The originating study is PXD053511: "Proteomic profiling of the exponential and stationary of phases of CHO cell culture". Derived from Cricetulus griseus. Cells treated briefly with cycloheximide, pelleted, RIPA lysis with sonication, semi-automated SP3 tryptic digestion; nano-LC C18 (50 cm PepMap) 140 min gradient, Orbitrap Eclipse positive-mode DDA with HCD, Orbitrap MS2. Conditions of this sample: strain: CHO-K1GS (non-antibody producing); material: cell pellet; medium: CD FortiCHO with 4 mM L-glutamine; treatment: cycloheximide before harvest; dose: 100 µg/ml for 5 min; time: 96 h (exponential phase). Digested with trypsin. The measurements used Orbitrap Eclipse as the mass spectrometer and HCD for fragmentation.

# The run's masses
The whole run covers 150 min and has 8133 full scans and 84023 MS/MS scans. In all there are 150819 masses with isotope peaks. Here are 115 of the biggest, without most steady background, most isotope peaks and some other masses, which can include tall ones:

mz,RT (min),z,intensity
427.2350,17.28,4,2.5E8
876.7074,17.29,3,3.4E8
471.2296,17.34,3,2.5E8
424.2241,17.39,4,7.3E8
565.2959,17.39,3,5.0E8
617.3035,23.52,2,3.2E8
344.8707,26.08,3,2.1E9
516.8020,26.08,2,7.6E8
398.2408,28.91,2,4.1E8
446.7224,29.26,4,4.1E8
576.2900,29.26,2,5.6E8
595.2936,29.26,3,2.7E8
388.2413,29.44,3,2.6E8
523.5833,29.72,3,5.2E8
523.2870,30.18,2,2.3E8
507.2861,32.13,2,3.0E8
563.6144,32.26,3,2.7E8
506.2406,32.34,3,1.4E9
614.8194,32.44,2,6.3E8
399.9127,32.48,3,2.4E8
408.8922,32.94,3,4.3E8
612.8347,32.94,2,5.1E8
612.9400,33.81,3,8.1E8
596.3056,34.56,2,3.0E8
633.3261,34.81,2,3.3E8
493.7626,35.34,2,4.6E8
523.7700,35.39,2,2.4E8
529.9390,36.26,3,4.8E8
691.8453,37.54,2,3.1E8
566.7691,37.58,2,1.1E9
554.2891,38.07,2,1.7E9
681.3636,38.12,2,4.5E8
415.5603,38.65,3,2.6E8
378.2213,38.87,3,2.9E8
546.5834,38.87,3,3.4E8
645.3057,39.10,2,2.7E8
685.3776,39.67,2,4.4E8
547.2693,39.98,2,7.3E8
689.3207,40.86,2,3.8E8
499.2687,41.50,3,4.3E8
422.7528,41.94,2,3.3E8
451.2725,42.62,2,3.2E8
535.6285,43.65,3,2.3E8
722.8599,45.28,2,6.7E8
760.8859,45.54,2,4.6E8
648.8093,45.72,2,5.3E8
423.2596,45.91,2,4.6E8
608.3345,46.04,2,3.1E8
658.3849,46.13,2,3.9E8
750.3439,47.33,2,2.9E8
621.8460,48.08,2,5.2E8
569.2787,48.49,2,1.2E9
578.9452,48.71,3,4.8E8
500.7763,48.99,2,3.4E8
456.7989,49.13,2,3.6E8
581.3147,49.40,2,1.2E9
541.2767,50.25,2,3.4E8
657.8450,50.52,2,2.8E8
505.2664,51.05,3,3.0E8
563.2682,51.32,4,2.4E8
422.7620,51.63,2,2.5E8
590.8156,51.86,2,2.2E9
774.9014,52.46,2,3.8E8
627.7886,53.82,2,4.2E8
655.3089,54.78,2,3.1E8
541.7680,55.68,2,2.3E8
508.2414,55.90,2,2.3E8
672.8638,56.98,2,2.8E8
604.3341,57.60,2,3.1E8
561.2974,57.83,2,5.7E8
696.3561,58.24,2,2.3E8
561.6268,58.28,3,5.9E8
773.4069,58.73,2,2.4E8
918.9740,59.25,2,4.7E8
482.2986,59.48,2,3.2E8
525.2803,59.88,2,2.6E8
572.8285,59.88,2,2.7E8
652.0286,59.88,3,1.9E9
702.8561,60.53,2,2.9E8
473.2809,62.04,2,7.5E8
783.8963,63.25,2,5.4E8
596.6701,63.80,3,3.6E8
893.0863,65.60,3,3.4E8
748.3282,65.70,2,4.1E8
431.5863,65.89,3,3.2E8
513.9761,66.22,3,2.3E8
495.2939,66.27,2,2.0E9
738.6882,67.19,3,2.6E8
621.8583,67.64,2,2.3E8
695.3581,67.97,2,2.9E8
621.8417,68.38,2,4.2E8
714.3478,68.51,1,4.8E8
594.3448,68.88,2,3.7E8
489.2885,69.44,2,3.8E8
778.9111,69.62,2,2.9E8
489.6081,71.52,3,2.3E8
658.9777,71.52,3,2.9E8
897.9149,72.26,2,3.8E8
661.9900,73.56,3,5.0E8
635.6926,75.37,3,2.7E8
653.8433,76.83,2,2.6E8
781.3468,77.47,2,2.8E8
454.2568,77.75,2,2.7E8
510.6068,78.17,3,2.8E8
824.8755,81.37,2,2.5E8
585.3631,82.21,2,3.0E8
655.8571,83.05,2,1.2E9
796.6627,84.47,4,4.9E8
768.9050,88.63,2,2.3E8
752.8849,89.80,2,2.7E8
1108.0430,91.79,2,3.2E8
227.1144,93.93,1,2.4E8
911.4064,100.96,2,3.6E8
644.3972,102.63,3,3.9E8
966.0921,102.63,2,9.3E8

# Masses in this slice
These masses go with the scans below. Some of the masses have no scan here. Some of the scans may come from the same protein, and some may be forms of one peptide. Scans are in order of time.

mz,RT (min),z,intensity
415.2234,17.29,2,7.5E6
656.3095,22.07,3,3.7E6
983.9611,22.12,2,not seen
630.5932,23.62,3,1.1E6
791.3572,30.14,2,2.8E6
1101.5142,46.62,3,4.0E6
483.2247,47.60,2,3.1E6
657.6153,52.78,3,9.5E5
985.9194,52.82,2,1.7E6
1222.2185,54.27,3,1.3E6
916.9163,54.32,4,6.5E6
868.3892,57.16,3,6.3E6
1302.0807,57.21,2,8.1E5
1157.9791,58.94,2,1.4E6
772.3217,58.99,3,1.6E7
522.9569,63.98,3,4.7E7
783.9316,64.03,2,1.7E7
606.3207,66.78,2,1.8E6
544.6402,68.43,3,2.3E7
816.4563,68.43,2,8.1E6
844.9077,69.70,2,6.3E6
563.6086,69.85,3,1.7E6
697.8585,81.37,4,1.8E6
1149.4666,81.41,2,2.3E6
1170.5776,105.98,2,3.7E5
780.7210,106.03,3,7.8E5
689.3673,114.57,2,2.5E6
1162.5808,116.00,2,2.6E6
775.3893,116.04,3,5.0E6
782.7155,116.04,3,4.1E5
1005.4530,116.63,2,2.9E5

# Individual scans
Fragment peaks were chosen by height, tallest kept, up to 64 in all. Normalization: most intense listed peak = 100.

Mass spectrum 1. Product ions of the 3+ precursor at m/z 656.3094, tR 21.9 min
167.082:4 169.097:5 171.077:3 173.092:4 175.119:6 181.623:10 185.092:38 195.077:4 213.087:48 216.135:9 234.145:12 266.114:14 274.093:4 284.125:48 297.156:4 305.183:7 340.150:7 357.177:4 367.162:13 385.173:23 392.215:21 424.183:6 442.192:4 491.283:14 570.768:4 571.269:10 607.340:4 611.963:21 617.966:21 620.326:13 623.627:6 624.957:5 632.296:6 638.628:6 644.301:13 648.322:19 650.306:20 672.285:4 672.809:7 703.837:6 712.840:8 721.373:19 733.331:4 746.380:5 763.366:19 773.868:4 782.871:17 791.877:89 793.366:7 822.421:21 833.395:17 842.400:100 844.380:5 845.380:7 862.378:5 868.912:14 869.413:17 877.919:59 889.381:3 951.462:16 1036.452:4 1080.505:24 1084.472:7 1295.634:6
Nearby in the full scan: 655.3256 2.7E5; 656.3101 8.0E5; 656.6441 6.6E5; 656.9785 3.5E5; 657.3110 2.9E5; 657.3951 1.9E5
Ions assigned:
234.145: y2
305.183: y3
392.215: y4
491.283: y5
620.326: y6
721.373: y7
822.421: y8
951.462: y9
1080.505: y10
1295.634: y12
648.322: y12++
712.840: y13++
763.366: y14++
791.877: y15++
842.400: y16++
877.919: y17++
617.966: y18+++
213.087: b2
284.125: b3
385.173: b4
442.192: b5
672.285: b7
216.135: y2-H2O
703.837: y13-H2O++
782.871: y15-H2O++
833.395: y16-H2O++
868.912: y17-H2O++
195.077: b2-H2O
266.114: b3-H2O
367.162: b4-H2O
424.183: b5-H2O
185.092: a2
357.177: a4
650.306: precursor-H2O+++
169.097: internal-PA
173.092: internal-AT
869.413: y17-H2O++ isotope
Assignment: DPATGTESKEETTEVSASK
How sure: secure, 99%

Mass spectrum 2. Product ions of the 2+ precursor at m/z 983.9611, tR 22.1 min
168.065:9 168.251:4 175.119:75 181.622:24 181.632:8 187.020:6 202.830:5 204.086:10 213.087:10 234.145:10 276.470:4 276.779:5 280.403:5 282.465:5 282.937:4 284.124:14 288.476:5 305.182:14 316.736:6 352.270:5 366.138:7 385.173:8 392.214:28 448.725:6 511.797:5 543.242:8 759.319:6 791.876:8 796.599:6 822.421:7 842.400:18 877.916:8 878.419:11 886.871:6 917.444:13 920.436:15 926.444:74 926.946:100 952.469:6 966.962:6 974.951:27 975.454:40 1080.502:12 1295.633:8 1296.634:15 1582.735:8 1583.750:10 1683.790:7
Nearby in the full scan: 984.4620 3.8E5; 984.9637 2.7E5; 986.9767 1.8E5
The same neutral mass as scan 1, at another charge and at about the same time. The peaks in common include scan 1's y3, y4, y8, y10, y12, y15++, y16++ and y17++.
Ions assigned:
234.145: y2
305.182: y3
392.214: y4
822.421: y8
1080.502: y10
1295.633: y12
1582.735: y15
791.876: y15++
1683.790: y16
842.400: y16++
877.916: y17++
926.444: y18++
213.087: b2
284.124: b3
385.173: b4
543.242: b6
759.319: b8
917.444: y18-H2O++
974.951: precursor-H2O++
975.454: precursor-NH3++
878.419: y17++ isotope
926.946: y18++ isotope
1583.750: y15 isotope
Assignment: DPATGTESKEETTEVSASK
How sure: secure, 99%

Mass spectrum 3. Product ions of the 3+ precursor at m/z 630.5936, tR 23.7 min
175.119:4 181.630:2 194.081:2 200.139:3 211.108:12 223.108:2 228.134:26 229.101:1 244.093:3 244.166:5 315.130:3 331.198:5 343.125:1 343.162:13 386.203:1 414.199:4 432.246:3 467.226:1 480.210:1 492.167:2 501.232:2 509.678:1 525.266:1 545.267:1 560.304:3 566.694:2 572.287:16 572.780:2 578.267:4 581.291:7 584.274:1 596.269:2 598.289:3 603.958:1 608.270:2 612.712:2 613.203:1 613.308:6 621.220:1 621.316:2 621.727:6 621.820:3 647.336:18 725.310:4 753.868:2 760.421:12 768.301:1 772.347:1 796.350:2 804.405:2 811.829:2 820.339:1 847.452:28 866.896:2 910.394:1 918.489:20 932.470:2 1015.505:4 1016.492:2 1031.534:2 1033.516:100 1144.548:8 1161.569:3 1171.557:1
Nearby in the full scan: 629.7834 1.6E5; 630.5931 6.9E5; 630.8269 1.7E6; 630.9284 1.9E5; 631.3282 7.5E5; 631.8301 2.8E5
Ions assigned:
175.119: y1
467.226: y3
596.269: y4
725.310: y5
796.350: y6
910.394: y7
820.339: y13++
608.270: b5
768.301: b6
811.829: y13-NH3++
223.108: a2
Assignment: YSNKDC[Carbamidomethyl]PDNAEEYER
How sure: probable, 90%
Probably mixed in: VQDASLSQTSPK (2+), giving b2 228.134, y2 244.166, y3 331.198, b3 343.162, b4 414.199, y4 432.246, b5 501.232, y5 560.304, y6 647.336, y7 760.421, y8 847.452, y9 918.489, y10 1033.516

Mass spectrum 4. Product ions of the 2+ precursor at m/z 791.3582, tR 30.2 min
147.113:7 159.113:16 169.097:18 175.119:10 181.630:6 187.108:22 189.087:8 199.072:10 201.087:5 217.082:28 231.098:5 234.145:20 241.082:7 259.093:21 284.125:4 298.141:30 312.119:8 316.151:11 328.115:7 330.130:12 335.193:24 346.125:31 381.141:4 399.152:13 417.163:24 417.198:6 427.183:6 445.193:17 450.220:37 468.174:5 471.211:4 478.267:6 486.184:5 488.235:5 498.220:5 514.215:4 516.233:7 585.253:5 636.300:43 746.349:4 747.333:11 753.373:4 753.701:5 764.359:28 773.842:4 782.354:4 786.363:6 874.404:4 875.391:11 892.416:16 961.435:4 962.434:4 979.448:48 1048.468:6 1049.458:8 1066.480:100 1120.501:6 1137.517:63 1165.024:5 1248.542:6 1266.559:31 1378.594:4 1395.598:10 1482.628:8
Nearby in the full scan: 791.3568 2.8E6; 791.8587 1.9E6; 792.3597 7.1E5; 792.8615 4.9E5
Ions assigned:
147.113: y1
234.145: y2
335.193: y3
450.220: y4
636.300: y5
764.359: y6
892.416: y7
979.448: y8
1066.480: y9
1137.517: y10
1266.559: y11
1395.598: y12
1482.628: y13
187.108: b2
316.151: b3
445.193: b4
516.233: b5
746.349: y6-H2O
747.333: y6-NH3
874.404: y7-H2O
875.391: y7-NH3
961.435: y8-H2O
1048.468: y9-H2O
1049.458: y9-NH3
1120.501: y10-NH3
1248.542: y11-H2O
169.097: b2-H2O
298.141: b3-H2O
427.183: b4-H2O
498.220: b5-H2O
585.253: b6-H2O
159.113: a2
417.198: a4
488.235: a5
782.354: precursor-H2O++
189.087: internal-TS
199.072: internal-SE-H2O
201.087: internal-EA
217.082: internal-SE
231.098: internal-EE-CO
241.082: internal-EE-H2O
259.093: internal-EE
312.119: internal-EEA-H2O
328.115: internal-SEE-H2O
330.130: internal-EEA
346.125: internal-SEE
417.163: internal-SEEA
962.434: y8-H2O isotope
Assignment: VSEEASSQQWDTSK
How sure: secure, 99%

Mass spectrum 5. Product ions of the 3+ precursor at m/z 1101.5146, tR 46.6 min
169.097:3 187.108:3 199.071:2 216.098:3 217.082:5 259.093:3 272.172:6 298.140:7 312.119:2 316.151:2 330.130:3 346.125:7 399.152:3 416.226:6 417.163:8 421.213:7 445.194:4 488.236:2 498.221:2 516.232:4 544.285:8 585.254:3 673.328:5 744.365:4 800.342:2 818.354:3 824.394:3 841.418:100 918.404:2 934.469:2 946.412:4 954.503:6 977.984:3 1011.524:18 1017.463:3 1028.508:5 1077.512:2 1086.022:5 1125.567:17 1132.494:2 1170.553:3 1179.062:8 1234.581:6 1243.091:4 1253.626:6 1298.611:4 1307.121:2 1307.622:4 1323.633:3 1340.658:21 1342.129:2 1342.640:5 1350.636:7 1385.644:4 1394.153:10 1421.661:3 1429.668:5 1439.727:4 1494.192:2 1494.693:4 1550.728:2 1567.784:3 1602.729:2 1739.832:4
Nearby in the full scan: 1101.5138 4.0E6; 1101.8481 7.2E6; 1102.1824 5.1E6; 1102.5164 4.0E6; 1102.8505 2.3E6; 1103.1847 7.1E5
Relative to scan 4, this peptide measures about 1720.82 Da heavier. Shared peaks include scan 4's b2, b3, b4 and b5.
Ions assigned:
272.172: y2
416.226: y4
544.285: y5
673.328: y6
744.365: y7
841.418: y8
421.213: y8++
954.503: y9
1011.524: y10
1125.567: y11
1253.626: y12
1340.658: y13
1439.727: y14
1567.784: y15
1739.832: y17
934.469: y18++
977.984: y19++
1028.508: y20++
1086.022: y21++
1179.062: y22++
1243.091: y23++
1307.121: y24++
1350.636: y25++
1394.153: y26++
1429.668: y27++
1494.192: y28++
187.108: b2
316.151: b3
445.194: b4
516.232: b5
818.354: b8
946.412: b9
1132.494: b10
824.394: y8-NH3
1323.633: y13-NH3
1077.512: y21-NH3++
1170.553: y22-NH3++
1234.581: y23-NH3++
1298.611: y24-NH3++
1342.129: y25-NH3++
1385.644: y26-NH3++
169.097: b2-H2O
298.140: b3-H2O
498.221: b5-H2O
585.254: b6-H2O
800.342: b8-H2O
488.236: a5
199.071: internal-SE-H2O
216.098: internal-SQ
217.082: internal-SE
259.093: internal-EE
312.119: internal-EEA-H2O
330.130: internal-EEA
346.125: internal-SEE
417.163: internal-SEEA
1307.622: y24++ isotope
1342.640: y25-NH3++ isotope
1494.693: y28++ isotope
Assignment: VSEEASSQQWDTSKGDQVSQNGLPAEQGSPR
How sure: secure, 99%

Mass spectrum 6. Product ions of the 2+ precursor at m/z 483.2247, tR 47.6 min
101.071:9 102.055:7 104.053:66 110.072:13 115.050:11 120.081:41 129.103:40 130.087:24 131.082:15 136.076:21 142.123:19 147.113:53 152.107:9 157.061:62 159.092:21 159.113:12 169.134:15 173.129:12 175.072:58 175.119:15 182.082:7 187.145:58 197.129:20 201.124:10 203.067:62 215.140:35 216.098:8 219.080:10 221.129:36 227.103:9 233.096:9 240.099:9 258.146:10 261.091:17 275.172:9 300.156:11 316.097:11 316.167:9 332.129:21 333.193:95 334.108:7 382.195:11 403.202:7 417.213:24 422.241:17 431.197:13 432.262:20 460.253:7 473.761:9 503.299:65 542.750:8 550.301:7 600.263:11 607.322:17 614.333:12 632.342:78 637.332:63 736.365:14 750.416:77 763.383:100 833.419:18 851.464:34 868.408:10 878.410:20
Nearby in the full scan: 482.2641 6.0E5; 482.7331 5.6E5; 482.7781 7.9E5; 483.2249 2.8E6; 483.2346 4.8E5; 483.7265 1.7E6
Ions assigned:
147.113: y1
333.193: y2
432.262: y3
503.299: y4
632.342: y5
763.383: y6
382.195: y6++
878.410: y7
203.067: b2
334.108: b3
129.103: y1-H2O
130.087: y1-NH3
316.167: y2-NH3
614.333: y5-H2O
431.197: y7-NH3++
316.097: b3-H2O
175.072: a2
233.096: internal-ME-CO
261.091: internal-ME
300.156: internal-EAV
332.129: internal-MEA
102.055: Imm-E
104.053: Imm-M
159.092: Imm-W
Assignment: SDMEAVWK
How sure: secure, 99%

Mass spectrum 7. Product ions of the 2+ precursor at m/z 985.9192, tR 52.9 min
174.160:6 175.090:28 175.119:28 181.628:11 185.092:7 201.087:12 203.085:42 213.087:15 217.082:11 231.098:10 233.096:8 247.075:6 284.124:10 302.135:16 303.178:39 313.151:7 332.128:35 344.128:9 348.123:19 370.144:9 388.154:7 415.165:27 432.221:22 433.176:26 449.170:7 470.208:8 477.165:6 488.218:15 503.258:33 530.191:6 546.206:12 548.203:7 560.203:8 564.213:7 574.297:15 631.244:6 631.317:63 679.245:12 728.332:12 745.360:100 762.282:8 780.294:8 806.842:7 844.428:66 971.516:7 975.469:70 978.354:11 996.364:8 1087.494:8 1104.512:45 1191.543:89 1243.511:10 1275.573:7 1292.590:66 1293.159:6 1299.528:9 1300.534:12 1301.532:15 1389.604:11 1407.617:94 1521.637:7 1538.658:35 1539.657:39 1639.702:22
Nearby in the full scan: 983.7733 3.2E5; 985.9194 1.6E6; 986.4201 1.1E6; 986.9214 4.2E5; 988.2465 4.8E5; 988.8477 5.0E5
Ions assigned:
175.119: y1
303.178: y2
432.221: y3
503.258: y4
574.297: y5
631.317: y6
745.360: y7
844.428: y8
975.469: y9
1104.512: y10
1191.543: y11
1292.590: y12
1407.617: y13
1538.658: y14
1639.702: y15
203.085: b2
332.128: b3
433.176: b4
564.213: b5
679.245: b6
780.294: b7
996.364: b9
728.332: y7-NH3
1087.494: y10-NH3
1275.573: y12-NH3
1389.604: y13-H2O
1521.637: y14-NH3
415.165: b4-H2O
546.206: b5-H2O
762.282: b7-H2O
978.354: b9-H2O
175.090: a2
201.087: internal-AE
213.087: internal-ET-H2O
217.082: internal-DT
231.098: internal-ET
233.096: internal-TM
247.075: internal-MD
284.124: internal-AET-H2O
302.135: internal-AET
348.123: internal-TMD
449.170: internal-TMDT
477.165: internal-ETMD
1539.657: y14 isotope
Assignment: MAETMDTSEMVNGAAEQR
How sure: secure, 99%

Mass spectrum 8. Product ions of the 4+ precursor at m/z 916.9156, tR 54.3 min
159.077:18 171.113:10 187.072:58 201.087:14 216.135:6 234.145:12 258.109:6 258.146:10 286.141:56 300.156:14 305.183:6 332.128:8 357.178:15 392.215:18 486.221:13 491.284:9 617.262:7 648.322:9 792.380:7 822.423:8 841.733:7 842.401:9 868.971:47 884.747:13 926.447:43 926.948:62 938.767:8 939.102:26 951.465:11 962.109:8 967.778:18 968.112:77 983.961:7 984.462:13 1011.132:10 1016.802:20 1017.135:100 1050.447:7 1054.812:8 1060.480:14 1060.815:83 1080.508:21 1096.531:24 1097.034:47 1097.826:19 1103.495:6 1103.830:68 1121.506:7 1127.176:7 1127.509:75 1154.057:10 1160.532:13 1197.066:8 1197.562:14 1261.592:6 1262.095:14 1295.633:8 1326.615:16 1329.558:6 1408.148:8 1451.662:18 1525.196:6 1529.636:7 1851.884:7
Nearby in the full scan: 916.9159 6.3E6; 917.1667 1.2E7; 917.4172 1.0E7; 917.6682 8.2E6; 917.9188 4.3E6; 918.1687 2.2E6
Compared with scan 2, this peptide measures about 1697.73 Da heavier. The peaks in common include scan 2's y2, y3, y4, y8, y10, y12, y16++ and y18++.
Ions assigned:
234.145: y2
305.183: y3
392.215: y4
491.284: y5
822.423: y8
951.465: y9
1080.508: y10
1295.633: y12
648.322: y12++
842.401: y16++
1851.884: y18
926.447: y18++
983.961: y19++
1096.531: y21++
1197.066: y23++
1261.592: y24++
938.767: y26+++
967.778: y27+++
1016.802: y28+++
1060.480: y29+++
1103.495: y30+++
1127.176: y31+++
187.072: b2
286.141: b3
357.178: b4
486.221: b5
617.262: b6
216.135: y2-H2O
159.077: a2
258.146: a3
300.156: internal-EVA
332.128: internal-AEM
926.948: y18++ isotope
984.462: y19++ isotope
1097.034: y21++ isotope
1197.562: y23++ isotope
1262.095: y24++ isotope
Assignment: GEVAEMFSYEESNPKDPATGTESKEETTEVSASK
How sure: secure, 99%

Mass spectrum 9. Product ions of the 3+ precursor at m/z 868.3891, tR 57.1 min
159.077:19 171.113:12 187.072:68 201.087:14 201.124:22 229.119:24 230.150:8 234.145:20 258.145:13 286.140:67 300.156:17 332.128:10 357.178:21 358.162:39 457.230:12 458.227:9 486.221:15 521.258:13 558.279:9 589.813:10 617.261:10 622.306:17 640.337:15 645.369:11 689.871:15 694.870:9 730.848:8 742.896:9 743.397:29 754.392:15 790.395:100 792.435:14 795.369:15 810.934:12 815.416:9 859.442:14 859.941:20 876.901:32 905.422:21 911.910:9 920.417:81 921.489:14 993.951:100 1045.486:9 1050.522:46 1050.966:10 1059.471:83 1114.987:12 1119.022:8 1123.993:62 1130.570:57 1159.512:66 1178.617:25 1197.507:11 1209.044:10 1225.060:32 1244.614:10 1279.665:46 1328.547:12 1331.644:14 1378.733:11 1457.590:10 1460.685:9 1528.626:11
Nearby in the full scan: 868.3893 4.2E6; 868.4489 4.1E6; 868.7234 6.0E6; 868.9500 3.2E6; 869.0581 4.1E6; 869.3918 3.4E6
Against scan 8, the neutral mass is about 1061.49 Da lighter. The peaks in common include that scan's b2, b3, b4, b5, b6 and y2. Shifted by that mass, divided by the ion's charge: that scan's y18 to 790.395 (y8 here), y24++ to 730.848 (y14++ here).
Ions assigned:
234.145: y2
521.258: y5
622.306: y6
790.395: y8
905.422: y9
1130.570: y11
1244.614: y12
1331.644: y13
1460.685: y14
730.848: y14++
795.369: y15++
876.901: y16++
920.417: y17++
993.951: y18++
1059.471: y19++
1123.993: y20++
1159.512: y21++
1209.044: y22++
187.072: b2
286.140: b3
357.178: b4
486.221: b5
617.261: b6
911.910: y17-NH3++
1050.966: y19-NH3++
1114.987: y20-H2O++
159.077: a2
258.145: a3
458.227: a5
171.113: internal-VA
201.087: internal-AE
201.124: internal-EV-CO
229.119: internal-EV
300.156: internal-EVA
332.128: internal-AEM
Assignment: GEVAEMFSYEESNPKDPATGTESK
How sure: secure, 99%

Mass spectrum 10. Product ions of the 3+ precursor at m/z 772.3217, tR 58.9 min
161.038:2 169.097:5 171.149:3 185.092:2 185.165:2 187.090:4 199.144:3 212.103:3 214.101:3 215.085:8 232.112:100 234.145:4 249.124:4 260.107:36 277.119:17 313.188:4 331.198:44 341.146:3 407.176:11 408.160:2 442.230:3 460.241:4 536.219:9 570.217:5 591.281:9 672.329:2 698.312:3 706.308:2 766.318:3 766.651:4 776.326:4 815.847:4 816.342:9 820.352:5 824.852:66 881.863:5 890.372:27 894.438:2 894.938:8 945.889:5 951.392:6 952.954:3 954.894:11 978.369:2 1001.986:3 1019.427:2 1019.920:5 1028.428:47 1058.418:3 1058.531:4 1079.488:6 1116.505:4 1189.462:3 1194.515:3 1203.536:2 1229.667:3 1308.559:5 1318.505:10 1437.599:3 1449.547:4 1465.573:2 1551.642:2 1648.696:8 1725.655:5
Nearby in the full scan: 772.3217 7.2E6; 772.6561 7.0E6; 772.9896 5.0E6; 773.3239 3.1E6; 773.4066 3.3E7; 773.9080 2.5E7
Ions assigned:
234.145: y2
331.198: y3
460.241: y4
591.281: y5
706.308: y6
820.352: y7
951.392: y8
1079.488: y9
1194.515: y10
1308.559: y11
1437.599: y12
1551.642: y13
776.326: y13++
1648.696: y14
824.852: y14++
890.372: y15++
954.894: y16++
1028.428: y17++
260.107: b2
407.176: b3
536.219: b4
313.188: y3-H2O
442.230: y4-H2O
815.847: y14-H2O++
816.342: y14-NH3++
881.863: y15-NH3++
945.889: y16-H2O++
1019.427: y17-H2O++
1019.920: y17-NH3++
232.112: a2
766.318: precursor-H2O+++
766.651: precursor-NH3+++
185.092: internal-PS
212.103: internal-PN
249.124: internal-FE-CO
277.119: internal-FE
341.146: internal-PNE
408.160: internal-FEM
570.217: internal-PNEND
698.312: internal-PNENDK
Assignment: C[Carbamidomethyl]VFEMPNENDKMNDMEPSK
How sure: secure, 99%

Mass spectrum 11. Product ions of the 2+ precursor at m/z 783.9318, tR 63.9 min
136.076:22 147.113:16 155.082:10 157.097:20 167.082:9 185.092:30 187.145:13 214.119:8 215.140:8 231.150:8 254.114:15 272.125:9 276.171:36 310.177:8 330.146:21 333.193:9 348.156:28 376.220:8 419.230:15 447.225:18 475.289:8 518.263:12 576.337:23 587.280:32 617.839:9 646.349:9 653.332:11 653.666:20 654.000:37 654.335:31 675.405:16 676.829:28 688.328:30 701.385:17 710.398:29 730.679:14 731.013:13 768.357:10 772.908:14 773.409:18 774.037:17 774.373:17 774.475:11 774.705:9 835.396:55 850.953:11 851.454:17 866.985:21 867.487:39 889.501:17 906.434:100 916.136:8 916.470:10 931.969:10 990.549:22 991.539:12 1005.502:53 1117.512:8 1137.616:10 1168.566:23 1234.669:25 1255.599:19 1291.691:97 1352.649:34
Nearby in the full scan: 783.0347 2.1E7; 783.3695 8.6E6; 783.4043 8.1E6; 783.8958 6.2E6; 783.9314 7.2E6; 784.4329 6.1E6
Ions assigned:
147.113: y1
475.289: y4
576.337: y5
675.405: y6
774.475: y7
889.501: y8
990.549: y9
1137.616: y10
1234.669: y11
617.839: y11++
1291.691: y12
646.349: y12++
710.398: y13++
276.171: b2
333.193: b3
654.335: b12++
701.385: y13-H2O++
Assignment: FKGPFTDVVTTNLK
How sure: secure, 99%
Probably mixed in: ITPSYVAFTPEGER (2+), giving b2 215.140, y5 587.280, y6 688.328, y7 835.396, y8 906.434, y9 1005.502, y10 1168.566, y11 1255.599, y12 1352.649

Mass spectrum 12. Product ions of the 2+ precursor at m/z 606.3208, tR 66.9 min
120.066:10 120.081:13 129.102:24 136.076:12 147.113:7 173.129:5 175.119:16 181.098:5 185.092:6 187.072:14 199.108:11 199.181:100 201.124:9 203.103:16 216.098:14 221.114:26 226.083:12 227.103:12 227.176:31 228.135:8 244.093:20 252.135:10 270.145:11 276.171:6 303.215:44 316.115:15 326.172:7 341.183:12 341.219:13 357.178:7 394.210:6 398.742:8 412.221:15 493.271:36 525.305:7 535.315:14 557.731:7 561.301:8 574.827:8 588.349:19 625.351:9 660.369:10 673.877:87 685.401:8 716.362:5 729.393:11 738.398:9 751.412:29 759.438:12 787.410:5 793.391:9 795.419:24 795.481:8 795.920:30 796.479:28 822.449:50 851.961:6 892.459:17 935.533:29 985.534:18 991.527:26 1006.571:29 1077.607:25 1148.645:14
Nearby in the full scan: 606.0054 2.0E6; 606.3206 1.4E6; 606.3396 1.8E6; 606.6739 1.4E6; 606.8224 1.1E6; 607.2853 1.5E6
Compared with scan 11, the neutral mass is about 355.22 Da lighter. Recurring here: that scan's b2. Moved by the same mass: that scan's y4 to 120.066 (y1 here), y5 to 221.114 (y2 here).
Ions assigned:
120.066: y1
221.114: y2
276.171: b2
793.391: b7
892.459: b8
991.527: b9
203.103: y2-H2O
120.081: Imm-F
Assignment: FKGPFTDVVTT
How sure: probable, 85%

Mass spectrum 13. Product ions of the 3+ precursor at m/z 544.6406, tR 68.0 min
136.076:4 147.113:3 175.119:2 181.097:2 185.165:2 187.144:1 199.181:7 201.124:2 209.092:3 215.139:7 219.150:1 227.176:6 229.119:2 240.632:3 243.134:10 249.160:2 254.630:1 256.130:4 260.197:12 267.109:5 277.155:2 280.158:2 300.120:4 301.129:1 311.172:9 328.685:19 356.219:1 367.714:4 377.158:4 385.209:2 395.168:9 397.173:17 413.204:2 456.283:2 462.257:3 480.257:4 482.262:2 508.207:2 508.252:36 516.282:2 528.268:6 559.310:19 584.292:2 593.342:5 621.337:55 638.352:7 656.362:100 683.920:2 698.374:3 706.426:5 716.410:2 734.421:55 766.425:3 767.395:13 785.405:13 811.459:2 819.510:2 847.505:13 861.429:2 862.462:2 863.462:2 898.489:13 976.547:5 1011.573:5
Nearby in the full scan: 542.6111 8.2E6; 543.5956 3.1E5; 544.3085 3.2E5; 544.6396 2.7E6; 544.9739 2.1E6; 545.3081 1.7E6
Ions assigned:
147.113: y1
260.197: y2
462.257: y4
559.310: y5
280.158: y5++
656.362: y6
328.685: y6++
785.405: y7
898.489: y8
1011.573: y9
267.109: b2
395.168: b3
508.252: b4
254.630: b4++
621.337: b5
311.172: b5++
734.421: b6
367.714: b6++
847.505: b7
976.547: b8
638.352: y6-H2O
767.395: y7-H2O
377.158: b3-H2O
716.410: b6-H2O
480.257: a4
593.342: a5
706.426: a6
819.510: a7
199.181: internal-IL-CO
201.124: internal-DL-CO
215.139: internal-LE-CO
227.176: internal-IL
229.119: internal-DL
243.134: internal-LE
300.120: internal-PSD
356.219: internal-ILE
397.173: internal-PPSD
413.204: internal-PSDL
Assignment: HEQILILEPPSDLK
How sure: secure, 99%

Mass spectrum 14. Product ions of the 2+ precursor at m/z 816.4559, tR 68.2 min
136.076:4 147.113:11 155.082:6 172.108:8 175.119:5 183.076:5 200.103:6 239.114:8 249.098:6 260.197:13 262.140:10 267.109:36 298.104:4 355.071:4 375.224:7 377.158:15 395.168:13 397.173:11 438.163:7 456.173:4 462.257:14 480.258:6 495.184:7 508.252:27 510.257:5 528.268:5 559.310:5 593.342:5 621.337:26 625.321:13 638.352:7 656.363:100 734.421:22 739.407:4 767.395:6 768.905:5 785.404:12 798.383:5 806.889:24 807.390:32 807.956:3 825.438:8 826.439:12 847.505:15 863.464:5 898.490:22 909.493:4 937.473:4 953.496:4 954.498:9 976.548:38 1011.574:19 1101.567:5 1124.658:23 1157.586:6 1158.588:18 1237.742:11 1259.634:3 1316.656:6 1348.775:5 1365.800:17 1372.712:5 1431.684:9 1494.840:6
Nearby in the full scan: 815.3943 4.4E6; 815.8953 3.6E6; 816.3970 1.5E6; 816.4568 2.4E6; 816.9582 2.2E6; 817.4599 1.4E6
The same neutral mass as scan 13, at another charge and at about the same time. Recurring here: that scan's y1, y2, y4, y5, y6, y7, y8 and y9.
Ions assigned:
147.113: y1
260.197: y2
375.224: y3
462.257: y4
559.310: y5
656.363: y6
785.404: y7
898.490: y8
1011.574: y9
1124.658: y10
1237.742: y11
1365.800: y12
1494.840: y13
267.109: b2
395.168: b3
508.252: b4
621.337: b5
734.421: b6
847.505: b7
976.548: b8
1372.712: b12
638.352: y6-H2O
767.395: y7-H2O
1348.775: y12-NH3
739.407: y13-NH3++
249.098: b2-H2O
377.158: b3-H2O
239.114: a2
480.258: a4
593.342: a5
397.173: internal-PPSD
510.257: internal-PPSDL
Assignment: HEQILILEPPSDLK
How sure: secure, 99%
Probably mixed in: QADGTGFQSIYSLDK (2+), giving b2 200.103, y2 262.140, y5 625.321, y7 825.438, y8 953.496, y10 1157.586

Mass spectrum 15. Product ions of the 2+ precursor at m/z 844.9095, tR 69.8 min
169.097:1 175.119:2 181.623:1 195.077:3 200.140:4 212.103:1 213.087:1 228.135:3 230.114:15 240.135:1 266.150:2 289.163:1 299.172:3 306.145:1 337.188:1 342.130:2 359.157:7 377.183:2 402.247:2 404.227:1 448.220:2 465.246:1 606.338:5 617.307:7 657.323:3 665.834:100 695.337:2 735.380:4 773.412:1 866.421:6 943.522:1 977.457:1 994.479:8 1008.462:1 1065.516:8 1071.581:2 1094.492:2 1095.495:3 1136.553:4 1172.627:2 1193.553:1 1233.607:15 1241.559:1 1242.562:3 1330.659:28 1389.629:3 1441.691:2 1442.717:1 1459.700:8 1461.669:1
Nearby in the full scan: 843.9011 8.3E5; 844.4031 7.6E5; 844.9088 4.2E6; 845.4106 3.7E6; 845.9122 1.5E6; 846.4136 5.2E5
Ions assigned:
175.119: y1
289.163: y2
402.247: y3
606.338: y5
735.380: y6
866.421: y7
994.479: y8
1065.516: y9
1136.553: y10
1233.607: y11
617.307: y11++
1330.659: y12
665.834: y12++
1459.700: y13
230.114: b2
359.157: b3
695.337: b7
977.457: y8-NH3
657.323: y12-NH3++
1441.691: y13-H2O
212.103: b2-H2O
213.087: b2-NH3
342.130: b3-NH3
169.097: internal-PA
240.135: internal-PAA
266.150: internal-PPA
337.188: internal-PPAA
465.246: internal-PPAAQ
Assignment: TQEPPAAQMEGFLNR
How sure: secure, 99%
Probably mixed in: NIAFFSTNC[Carbamidomethyl]VEGTAR (2+), giving b2 228.135, b3 299.172, y4 404.227, y10 1094.492, y11 1241.559

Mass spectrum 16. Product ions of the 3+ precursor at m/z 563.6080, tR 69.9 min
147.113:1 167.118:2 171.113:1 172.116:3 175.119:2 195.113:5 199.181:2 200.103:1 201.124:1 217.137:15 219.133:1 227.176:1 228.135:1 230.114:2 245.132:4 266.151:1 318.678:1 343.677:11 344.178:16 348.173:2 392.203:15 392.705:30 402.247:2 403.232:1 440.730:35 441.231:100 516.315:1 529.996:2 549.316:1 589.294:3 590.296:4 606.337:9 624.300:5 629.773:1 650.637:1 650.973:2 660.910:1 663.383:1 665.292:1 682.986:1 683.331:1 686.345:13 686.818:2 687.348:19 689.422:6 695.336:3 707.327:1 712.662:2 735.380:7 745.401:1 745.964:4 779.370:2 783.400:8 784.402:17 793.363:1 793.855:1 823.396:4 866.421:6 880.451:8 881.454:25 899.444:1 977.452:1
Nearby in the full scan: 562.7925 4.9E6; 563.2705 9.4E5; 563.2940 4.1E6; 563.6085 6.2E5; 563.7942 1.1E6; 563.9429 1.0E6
Same neutral mass as scan 15, at another charge and at about the same time. The peaks in common include that scan's b2, b7, y1, y3, y5, y6 and y7.
Ions assigned:
175.119: y1
402.247: y3
549.316: y4
606.337: y5
735.380: y6
866.421: y7
230.114: b2
624.300: b6
695.336: b7
823.396: b8
977.452: y8-NH3
Assignment: TQEPPAAQMEGFLNR
How sure: probable, 90%

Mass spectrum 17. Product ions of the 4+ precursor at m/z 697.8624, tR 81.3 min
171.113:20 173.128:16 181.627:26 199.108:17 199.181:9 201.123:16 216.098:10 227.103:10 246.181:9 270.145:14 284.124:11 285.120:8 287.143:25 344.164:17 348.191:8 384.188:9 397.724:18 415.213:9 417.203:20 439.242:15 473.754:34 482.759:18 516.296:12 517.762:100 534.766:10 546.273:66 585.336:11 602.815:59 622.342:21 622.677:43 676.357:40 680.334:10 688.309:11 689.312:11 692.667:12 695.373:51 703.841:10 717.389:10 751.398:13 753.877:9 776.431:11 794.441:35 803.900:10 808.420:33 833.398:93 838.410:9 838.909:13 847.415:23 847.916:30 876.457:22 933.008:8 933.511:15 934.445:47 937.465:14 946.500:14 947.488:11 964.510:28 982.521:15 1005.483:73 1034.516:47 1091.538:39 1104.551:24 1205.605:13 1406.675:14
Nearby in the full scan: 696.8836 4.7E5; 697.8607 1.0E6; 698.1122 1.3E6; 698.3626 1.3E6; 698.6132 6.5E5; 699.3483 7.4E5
Ions assigned:
415.213: y3
833.398: y7
417.203: y7++
934.445: y8
1005.483: y9
1104.551: y10
1205.605: y11
1406.675: y13
703.841: y13++
803.900: y15++
847.415: y16++
199.108: b2
695.373: b8
794.441: b9
982.521: b11
838.410: y16-H2O++
838.909: y16-NH3++
776.431: b9-H2O
964.510: b11-H2O
171.113: a2
270.145: internal-ATP
847.916: y16++ isotope
Assignment: TPPGIASAVTSISTVSNTVATPASYHMK
How sure: secure, 99%

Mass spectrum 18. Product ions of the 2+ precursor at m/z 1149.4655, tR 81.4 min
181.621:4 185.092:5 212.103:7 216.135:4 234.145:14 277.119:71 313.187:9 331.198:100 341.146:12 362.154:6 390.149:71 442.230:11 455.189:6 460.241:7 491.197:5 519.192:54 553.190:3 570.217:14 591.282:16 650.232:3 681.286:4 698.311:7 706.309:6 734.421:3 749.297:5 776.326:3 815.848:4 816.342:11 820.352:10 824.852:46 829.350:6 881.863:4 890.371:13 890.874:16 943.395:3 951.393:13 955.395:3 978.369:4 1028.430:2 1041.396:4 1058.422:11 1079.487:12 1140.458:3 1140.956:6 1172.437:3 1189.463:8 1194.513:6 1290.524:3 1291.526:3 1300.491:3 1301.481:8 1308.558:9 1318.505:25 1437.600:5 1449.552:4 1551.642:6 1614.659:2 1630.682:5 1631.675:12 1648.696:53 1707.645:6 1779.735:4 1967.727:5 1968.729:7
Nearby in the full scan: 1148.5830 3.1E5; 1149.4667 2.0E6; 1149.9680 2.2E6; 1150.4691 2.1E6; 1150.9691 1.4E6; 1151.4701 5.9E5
Relative to scan 10, this peptide measures about 17.03 Da lighter. Shared peaks include scan 10's y11, y12, y13, y13++, y14, y14++, y15++ and y17++. Shifted by that mass: that scan's b3 to 390.149, b4 to 519.192.
Ions assigned:
234.145: y2
331.198: y3
460.241: y4
591.282: y5
706.309: y6
820.352: y7
951.393: y8
1079.487: y9
1194.513: y10
1308.558: y11
1437.600: y12
1551.642: y13
776.326: y13++
1648.696: y14
824.852: y14++
1779.735: y15
890.371: y15++
1028.430: y17++
390.149: b3
519.192: b4
650.232: b5
1707.645: b14
1967.727: b16
216.135: y2-H2O
313.187: y3-H2O
442.230: y4-H2O
1291.526: y11-NH3
1630.682: y14-H2O
1631.675: y14-NH3
815.848: y14-H2O++
816.342: y14-NH3++
881.863: y15-NH3++
362.154: a3
491.197: a4
1140.458: precursor-H2O++
1140.956: precursor-NH3++
185.092: internal-PS
212.103: internal-PN
277.119: internal-FE
341.146: internal-PNE
455.189: internal-PNEN
570.217: internal-PNEND
698.311: internal-PNENDK
890.874: y15++ isotope
1968.729: b16 isotope
Assignment: C[Pyro-carbamidomethyl]VFEMPNENDKMNDMEPSK
How sure: favoured, 75%

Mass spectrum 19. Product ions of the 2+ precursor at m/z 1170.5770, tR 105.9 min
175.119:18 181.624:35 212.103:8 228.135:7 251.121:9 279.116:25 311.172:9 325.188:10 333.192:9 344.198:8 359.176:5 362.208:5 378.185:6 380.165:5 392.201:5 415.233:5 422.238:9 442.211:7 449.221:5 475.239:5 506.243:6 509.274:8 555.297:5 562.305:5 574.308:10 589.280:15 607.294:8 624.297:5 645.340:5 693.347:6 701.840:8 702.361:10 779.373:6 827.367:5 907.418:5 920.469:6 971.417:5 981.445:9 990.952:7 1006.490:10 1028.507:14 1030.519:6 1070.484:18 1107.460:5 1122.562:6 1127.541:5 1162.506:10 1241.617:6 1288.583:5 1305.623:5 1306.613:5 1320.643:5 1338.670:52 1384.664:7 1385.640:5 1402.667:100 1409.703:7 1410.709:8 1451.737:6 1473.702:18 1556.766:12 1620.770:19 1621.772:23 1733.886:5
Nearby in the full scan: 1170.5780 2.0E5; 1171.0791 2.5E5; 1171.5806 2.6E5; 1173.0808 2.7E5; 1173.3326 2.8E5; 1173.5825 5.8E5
Ions assigned:
333.192: y2
779.373: y6
981.445: y8
1305.623: y11
1402.667: y12
701.840: y12++
1473.702: y13
1620.770: y14
279.116: b2
378.185: b3
506.243: b4
607.294: b5
415.233: y3-NH3
1030.519: y9-CH4SO
1241.617: y11-CH4SO
1288.583: y11-NH3
1338.670: y12-CH4SO
1384.664: y12-H2O
1385.640: y12-NH3
1409.703: y13-CH4SO
1556.766: y14-CH4SO
589.280: b5-H2O
702.361: b6-H2O
920.469: b8-H2O
251.121: a2
212.103: internal-PN
228.135: internal-VQ
325.188: internal-PNI
344.198: internal-TIF-H2O
359.176: internal-MVQ
362.208: internal-TIF
422.238: internal-PPNI
509.274: internal-PPNIS
624.297: internal-PPNISD
1410.709: y13-CH4SO isotope
1621.772: y14 isotope
Assignment: FMVQTIFAPPNISDM[Oxidation]EAVWK
How sure: secure, 99%

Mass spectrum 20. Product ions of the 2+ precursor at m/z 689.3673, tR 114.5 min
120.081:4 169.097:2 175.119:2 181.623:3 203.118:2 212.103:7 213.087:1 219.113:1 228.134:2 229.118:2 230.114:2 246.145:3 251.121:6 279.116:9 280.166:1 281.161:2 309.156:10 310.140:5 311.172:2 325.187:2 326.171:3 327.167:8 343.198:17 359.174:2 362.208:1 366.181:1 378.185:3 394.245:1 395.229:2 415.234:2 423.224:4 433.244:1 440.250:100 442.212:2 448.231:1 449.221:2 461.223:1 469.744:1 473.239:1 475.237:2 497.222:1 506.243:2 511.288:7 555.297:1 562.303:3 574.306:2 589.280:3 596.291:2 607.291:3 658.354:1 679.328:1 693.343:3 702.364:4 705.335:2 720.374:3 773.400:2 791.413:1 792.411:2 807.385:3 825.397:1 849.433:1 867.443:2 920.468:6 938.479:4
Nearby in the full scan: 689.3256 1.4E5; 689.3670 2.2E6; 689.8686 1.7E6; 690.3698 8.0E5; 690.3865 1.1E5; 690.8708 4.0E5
Compared with scan 19, this peptide measures about 962.42 Da lighter. Recurring here: that scan's b2, b3, b4 and b5. Moved by the same mass: that scan's y11 to 343.198 (y3 here), y12 to 440.250 (y4 here), y13 to 511.288 (y5 here), y14 to 658.354 (y6 here).
Ions assigned:
246.145: y2
343.198: y3
440.250: y4
511.288: y5
658.354: y6
279.116: b2
378.185: b3
506.243: b4
607.291: b5
720.374: b6
867.443: b7
938.479: b8
228.134: y2-H2O
229.118: y2-NH3
325.187: y3-H2O
326.171: y3-NH3
423.224: y4-NH3
589.280: b5-H2O
702.364: b6-H2O
849.433: b7-H2O
920.468: b8-H2O
251.121: a2
169.097: internal-AP
212.103: internal-PN
219.113: internal-FA
230.114: internal-QT
309.156: internal-PPN
359.174: internal-MVQ
362.208: internal-TIF
433.244: internal-TIFA
120.081: Imm-F
Assignment: FMVQTIFAPPNI
How sure: secure, 99%

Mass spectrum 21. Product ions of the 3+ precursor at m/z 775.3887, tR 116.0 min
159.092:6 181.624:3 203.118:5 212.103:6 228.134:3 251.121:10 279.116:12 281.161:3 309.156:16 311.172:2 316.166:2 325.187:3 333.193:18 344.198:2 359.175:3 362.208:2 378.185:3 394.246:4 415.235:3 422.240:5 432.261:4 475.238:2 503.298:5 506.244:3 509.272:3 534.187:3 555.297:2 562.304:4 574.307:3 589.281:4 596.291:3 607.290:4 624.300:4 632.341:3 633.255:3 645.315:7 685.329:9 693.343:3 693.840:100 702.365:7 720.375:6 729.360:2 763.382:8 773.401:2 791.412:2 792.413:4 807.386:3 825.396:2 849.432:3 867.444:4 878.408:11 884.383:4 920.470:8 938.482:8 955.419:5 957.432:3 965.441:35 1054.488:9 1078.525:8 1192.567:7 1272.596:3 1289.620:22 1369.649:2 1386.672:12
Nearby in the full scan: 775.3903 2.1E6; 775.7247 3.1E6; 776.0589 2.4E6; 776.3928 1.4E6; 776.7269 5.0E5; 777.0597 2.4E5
Against scan 19, this peptide measures about 16.00 Da lighter. Shared peaks include scan 19's b2, b3, b4, b5 and y2. Shifted by that mass, divided by the ion's charge: that scan's y6 to 763.382, y8 to 965.441, y11 to 1289.620, y12 to 1386.672, y12++ to 693.840.
Ions assigned:
333.193: y2
432.261: y3
503.298: y4
632.341: y5
763.382: y6
878.408: y7
965.441: y8
1078.525: y9
1192.567: y10
1289.620: y11
645.315: y11++
1386.672: y12
693.840: y12++
729.360: y13++
279.116: b2
378.185: b3
506.244: b4
607.290: b5
720.375: b6
867.444: b7
938.482: b8
316.166: y2-NH3
415.235: y3-NH3
1272.596: y11-NH3
1369.649: y12-NH3
685.329: y12-NH3++
589.281: b5-H2O
702.365: b6-H2O
849.432: b7-H2O
920.470: b8-H2O
251.121: a2
212.103: internal-PN
228.134: internal-VQ
309.156: internal-PPN
325.187: internal-PNI
344.198: internal-TIF-H2O
359.175: internal-MVQ
362.208: internal-TIF
422.240: internal-PPNI
509.272: internal-PPNIS
624.300: internal-PPNISD
159.092: Imm-W
Assignment: FMVQTIFAPPNISDMEAVWK
How sure: secure, 99%

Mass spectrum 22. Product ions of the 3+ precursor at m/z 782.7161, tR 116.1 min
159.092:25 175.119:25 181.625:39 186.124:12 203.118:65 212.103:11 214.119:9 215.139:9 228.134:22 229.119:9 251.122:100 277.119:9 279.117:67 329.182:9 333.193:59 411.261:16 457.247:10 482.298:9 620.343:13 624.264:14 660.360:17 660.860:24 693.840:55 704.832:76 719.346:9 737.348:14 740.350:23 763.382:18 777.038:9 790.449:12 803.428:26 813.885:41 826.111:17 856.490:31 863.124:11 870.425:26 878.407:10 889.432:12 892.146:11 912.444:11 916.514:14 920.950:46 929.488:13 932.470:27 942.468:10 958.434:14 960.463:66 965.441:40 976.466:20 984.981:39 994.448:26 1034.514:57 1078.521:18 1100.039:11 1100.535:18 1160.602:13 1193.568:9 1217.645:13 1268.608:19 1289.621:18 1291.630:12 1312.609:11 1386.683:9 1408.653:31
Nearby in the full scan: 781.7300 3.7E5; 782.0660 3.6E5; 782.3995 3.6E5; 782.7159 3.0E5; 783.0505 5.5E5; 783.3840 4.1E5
Ions assigned: none
Assignment: not identified

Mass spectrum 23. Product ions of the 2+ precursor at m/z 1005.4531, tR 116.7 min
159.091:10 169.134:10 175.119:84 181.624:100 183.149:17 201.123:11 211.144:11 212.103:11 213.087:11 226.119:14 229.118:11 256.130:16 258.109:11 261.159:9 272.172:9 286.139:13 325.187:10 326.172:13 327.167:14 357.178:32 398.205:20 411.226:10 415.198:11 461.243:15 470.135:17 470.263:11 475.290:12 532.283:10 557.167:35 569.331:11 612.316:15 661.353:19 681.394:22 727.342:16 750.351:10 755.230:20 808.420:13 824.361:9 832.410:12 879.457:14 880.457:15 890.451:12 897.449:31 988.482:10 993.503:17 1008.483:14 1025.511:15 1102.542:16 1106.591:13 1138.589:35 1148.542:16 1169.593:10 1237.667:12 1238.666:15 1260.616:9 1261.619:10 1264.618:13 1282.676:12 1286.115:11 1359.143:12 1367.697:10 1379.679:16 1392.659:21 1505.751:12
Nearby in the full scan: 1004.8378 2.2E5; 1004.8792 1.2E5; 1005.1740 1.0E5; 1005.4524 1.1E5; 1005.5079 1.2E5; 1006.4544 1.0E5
Ions assigned: none
Assignment: unknown

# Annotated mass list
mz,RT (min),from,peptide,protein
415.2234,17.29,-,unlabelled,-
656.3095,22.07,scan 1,DPATGTESKEETTEVSASK,Minor histocompatibility antigen H13 (G3HEA9)
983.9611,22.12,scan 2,DPATGTESKEETTEVSASK,Minor histocompatibility antigen H13 (G3HEA9)
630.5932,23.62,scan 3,YSNKDC[Carbamidomethyl]PDNAEEYER,Cyfip1
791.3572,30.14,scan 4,VSEEASSQQWDTSK,Sptbn1
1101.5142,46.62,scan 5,VSEEASSQQWDTSKGDQVSQNGLPAEQGSPR,Sptbn1
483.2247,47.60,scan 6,SDMEAVWK,Vapa
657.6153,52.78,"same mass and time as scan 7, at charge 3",MAETMDTSEMVNGAAEQR,Sptbn1
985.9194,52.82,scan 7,MAETMDTSEMVNGAAEQR,Sptbn1
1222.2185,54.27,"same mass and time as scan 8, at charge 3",GEVAEMFSYEESNPKDPATGTESKEETTEVSASK,Minor histocompatibility antigen H13 (G3HEA9)
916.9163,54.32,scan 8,GEVAEMFSYEESNPKDPATGTESKEETTEVSASK,Minor histocompatibility antigen H13 (G3HEA9)
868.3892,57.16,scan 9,GEVAEMFSYEESNPKDPATGTESK,Minor histocompatibility antigen H13 (G3HEA9)
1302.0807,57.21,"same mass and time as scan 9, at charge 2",GEVAEMFSYEESNPKDPATGTESK,Minor histocompatibility antigen H13 (G3HEA9)
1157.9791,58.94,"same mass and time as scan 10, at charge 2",C[Carbamidomethyl]VFEMPNENDKMNDMEPSK,a variant or close relative of Vapa
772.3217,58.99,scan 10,C[Carbamidomethyl]VFEMPNENDKMNDMEPSK,a variant or close relative of Vapa
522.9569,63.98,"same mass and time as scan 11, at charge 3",FKGPFTDVVTTNLK,Vapa
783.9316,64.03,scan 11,FKGPFTDVVTTNLK,Vapa
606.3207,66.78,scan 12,FKGPFTDVVTT,Vapa
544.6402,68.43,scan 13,HEQILILEPPSDLK,Vapa
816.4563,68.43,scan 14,HEQILILEPPSDLK,Vapa
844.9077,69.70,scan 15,TQEPPAAQMEGFLNR,Sptbn1
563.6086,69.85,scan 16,TQEPPAAQMEGFLNR,Sptbn1
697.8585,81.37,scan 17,TPPGIASAVTSISTVSNTVATPASYHMK,Vapa
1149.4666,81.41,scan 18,C[Pyro-carbamidomethyl]VFEMPNENDKMNDMEPSK (uncertain),"a variant or close relative of Vapa, if the peptide is right"
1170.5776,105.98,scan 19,FMVQTIFAPPNISDM[Oxidation]EAVWK,Vapa
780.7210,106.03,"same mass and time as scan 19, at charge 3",FMVQTIFAPPNISDM[Oxidation]EAVWK,Vapa
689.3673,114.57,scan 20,FMVQTIFAPPNI,Vapa
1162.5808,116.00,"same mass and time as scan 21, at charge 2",FMVQTIFAPPNISDMEAVWK,Vapa
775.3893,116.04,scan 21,FMVQTIFAPPNISDMEAVWK,Vapa
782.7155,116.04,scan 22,unlabelled,-
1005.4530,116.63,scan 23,unlabelled,-

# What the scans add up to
- Scans 1, 2, 8 and 9: 3 peptides of Minor histocompatibility antigen H13 (I79_008888, G3HEA9). These scans cover residues 297-330 of its 337 residues.
- Scans 4, 5, 7, 15 and 16: 4 peptides of Spectrin beta chain (Sptbn1, A0A8C2QCP7). These scans cover residues 2109-2157 and 2191-2205 of its 2363 residues.
- Scans 6, 10, 11, 12, 13, 14, 17, 19, 20 and 21: 8 peptides of Vesicle-associated membrane protein-associated protein A (Vapa, A0A9J7FD42) or of its close relatives. Scan 18 may belong here too.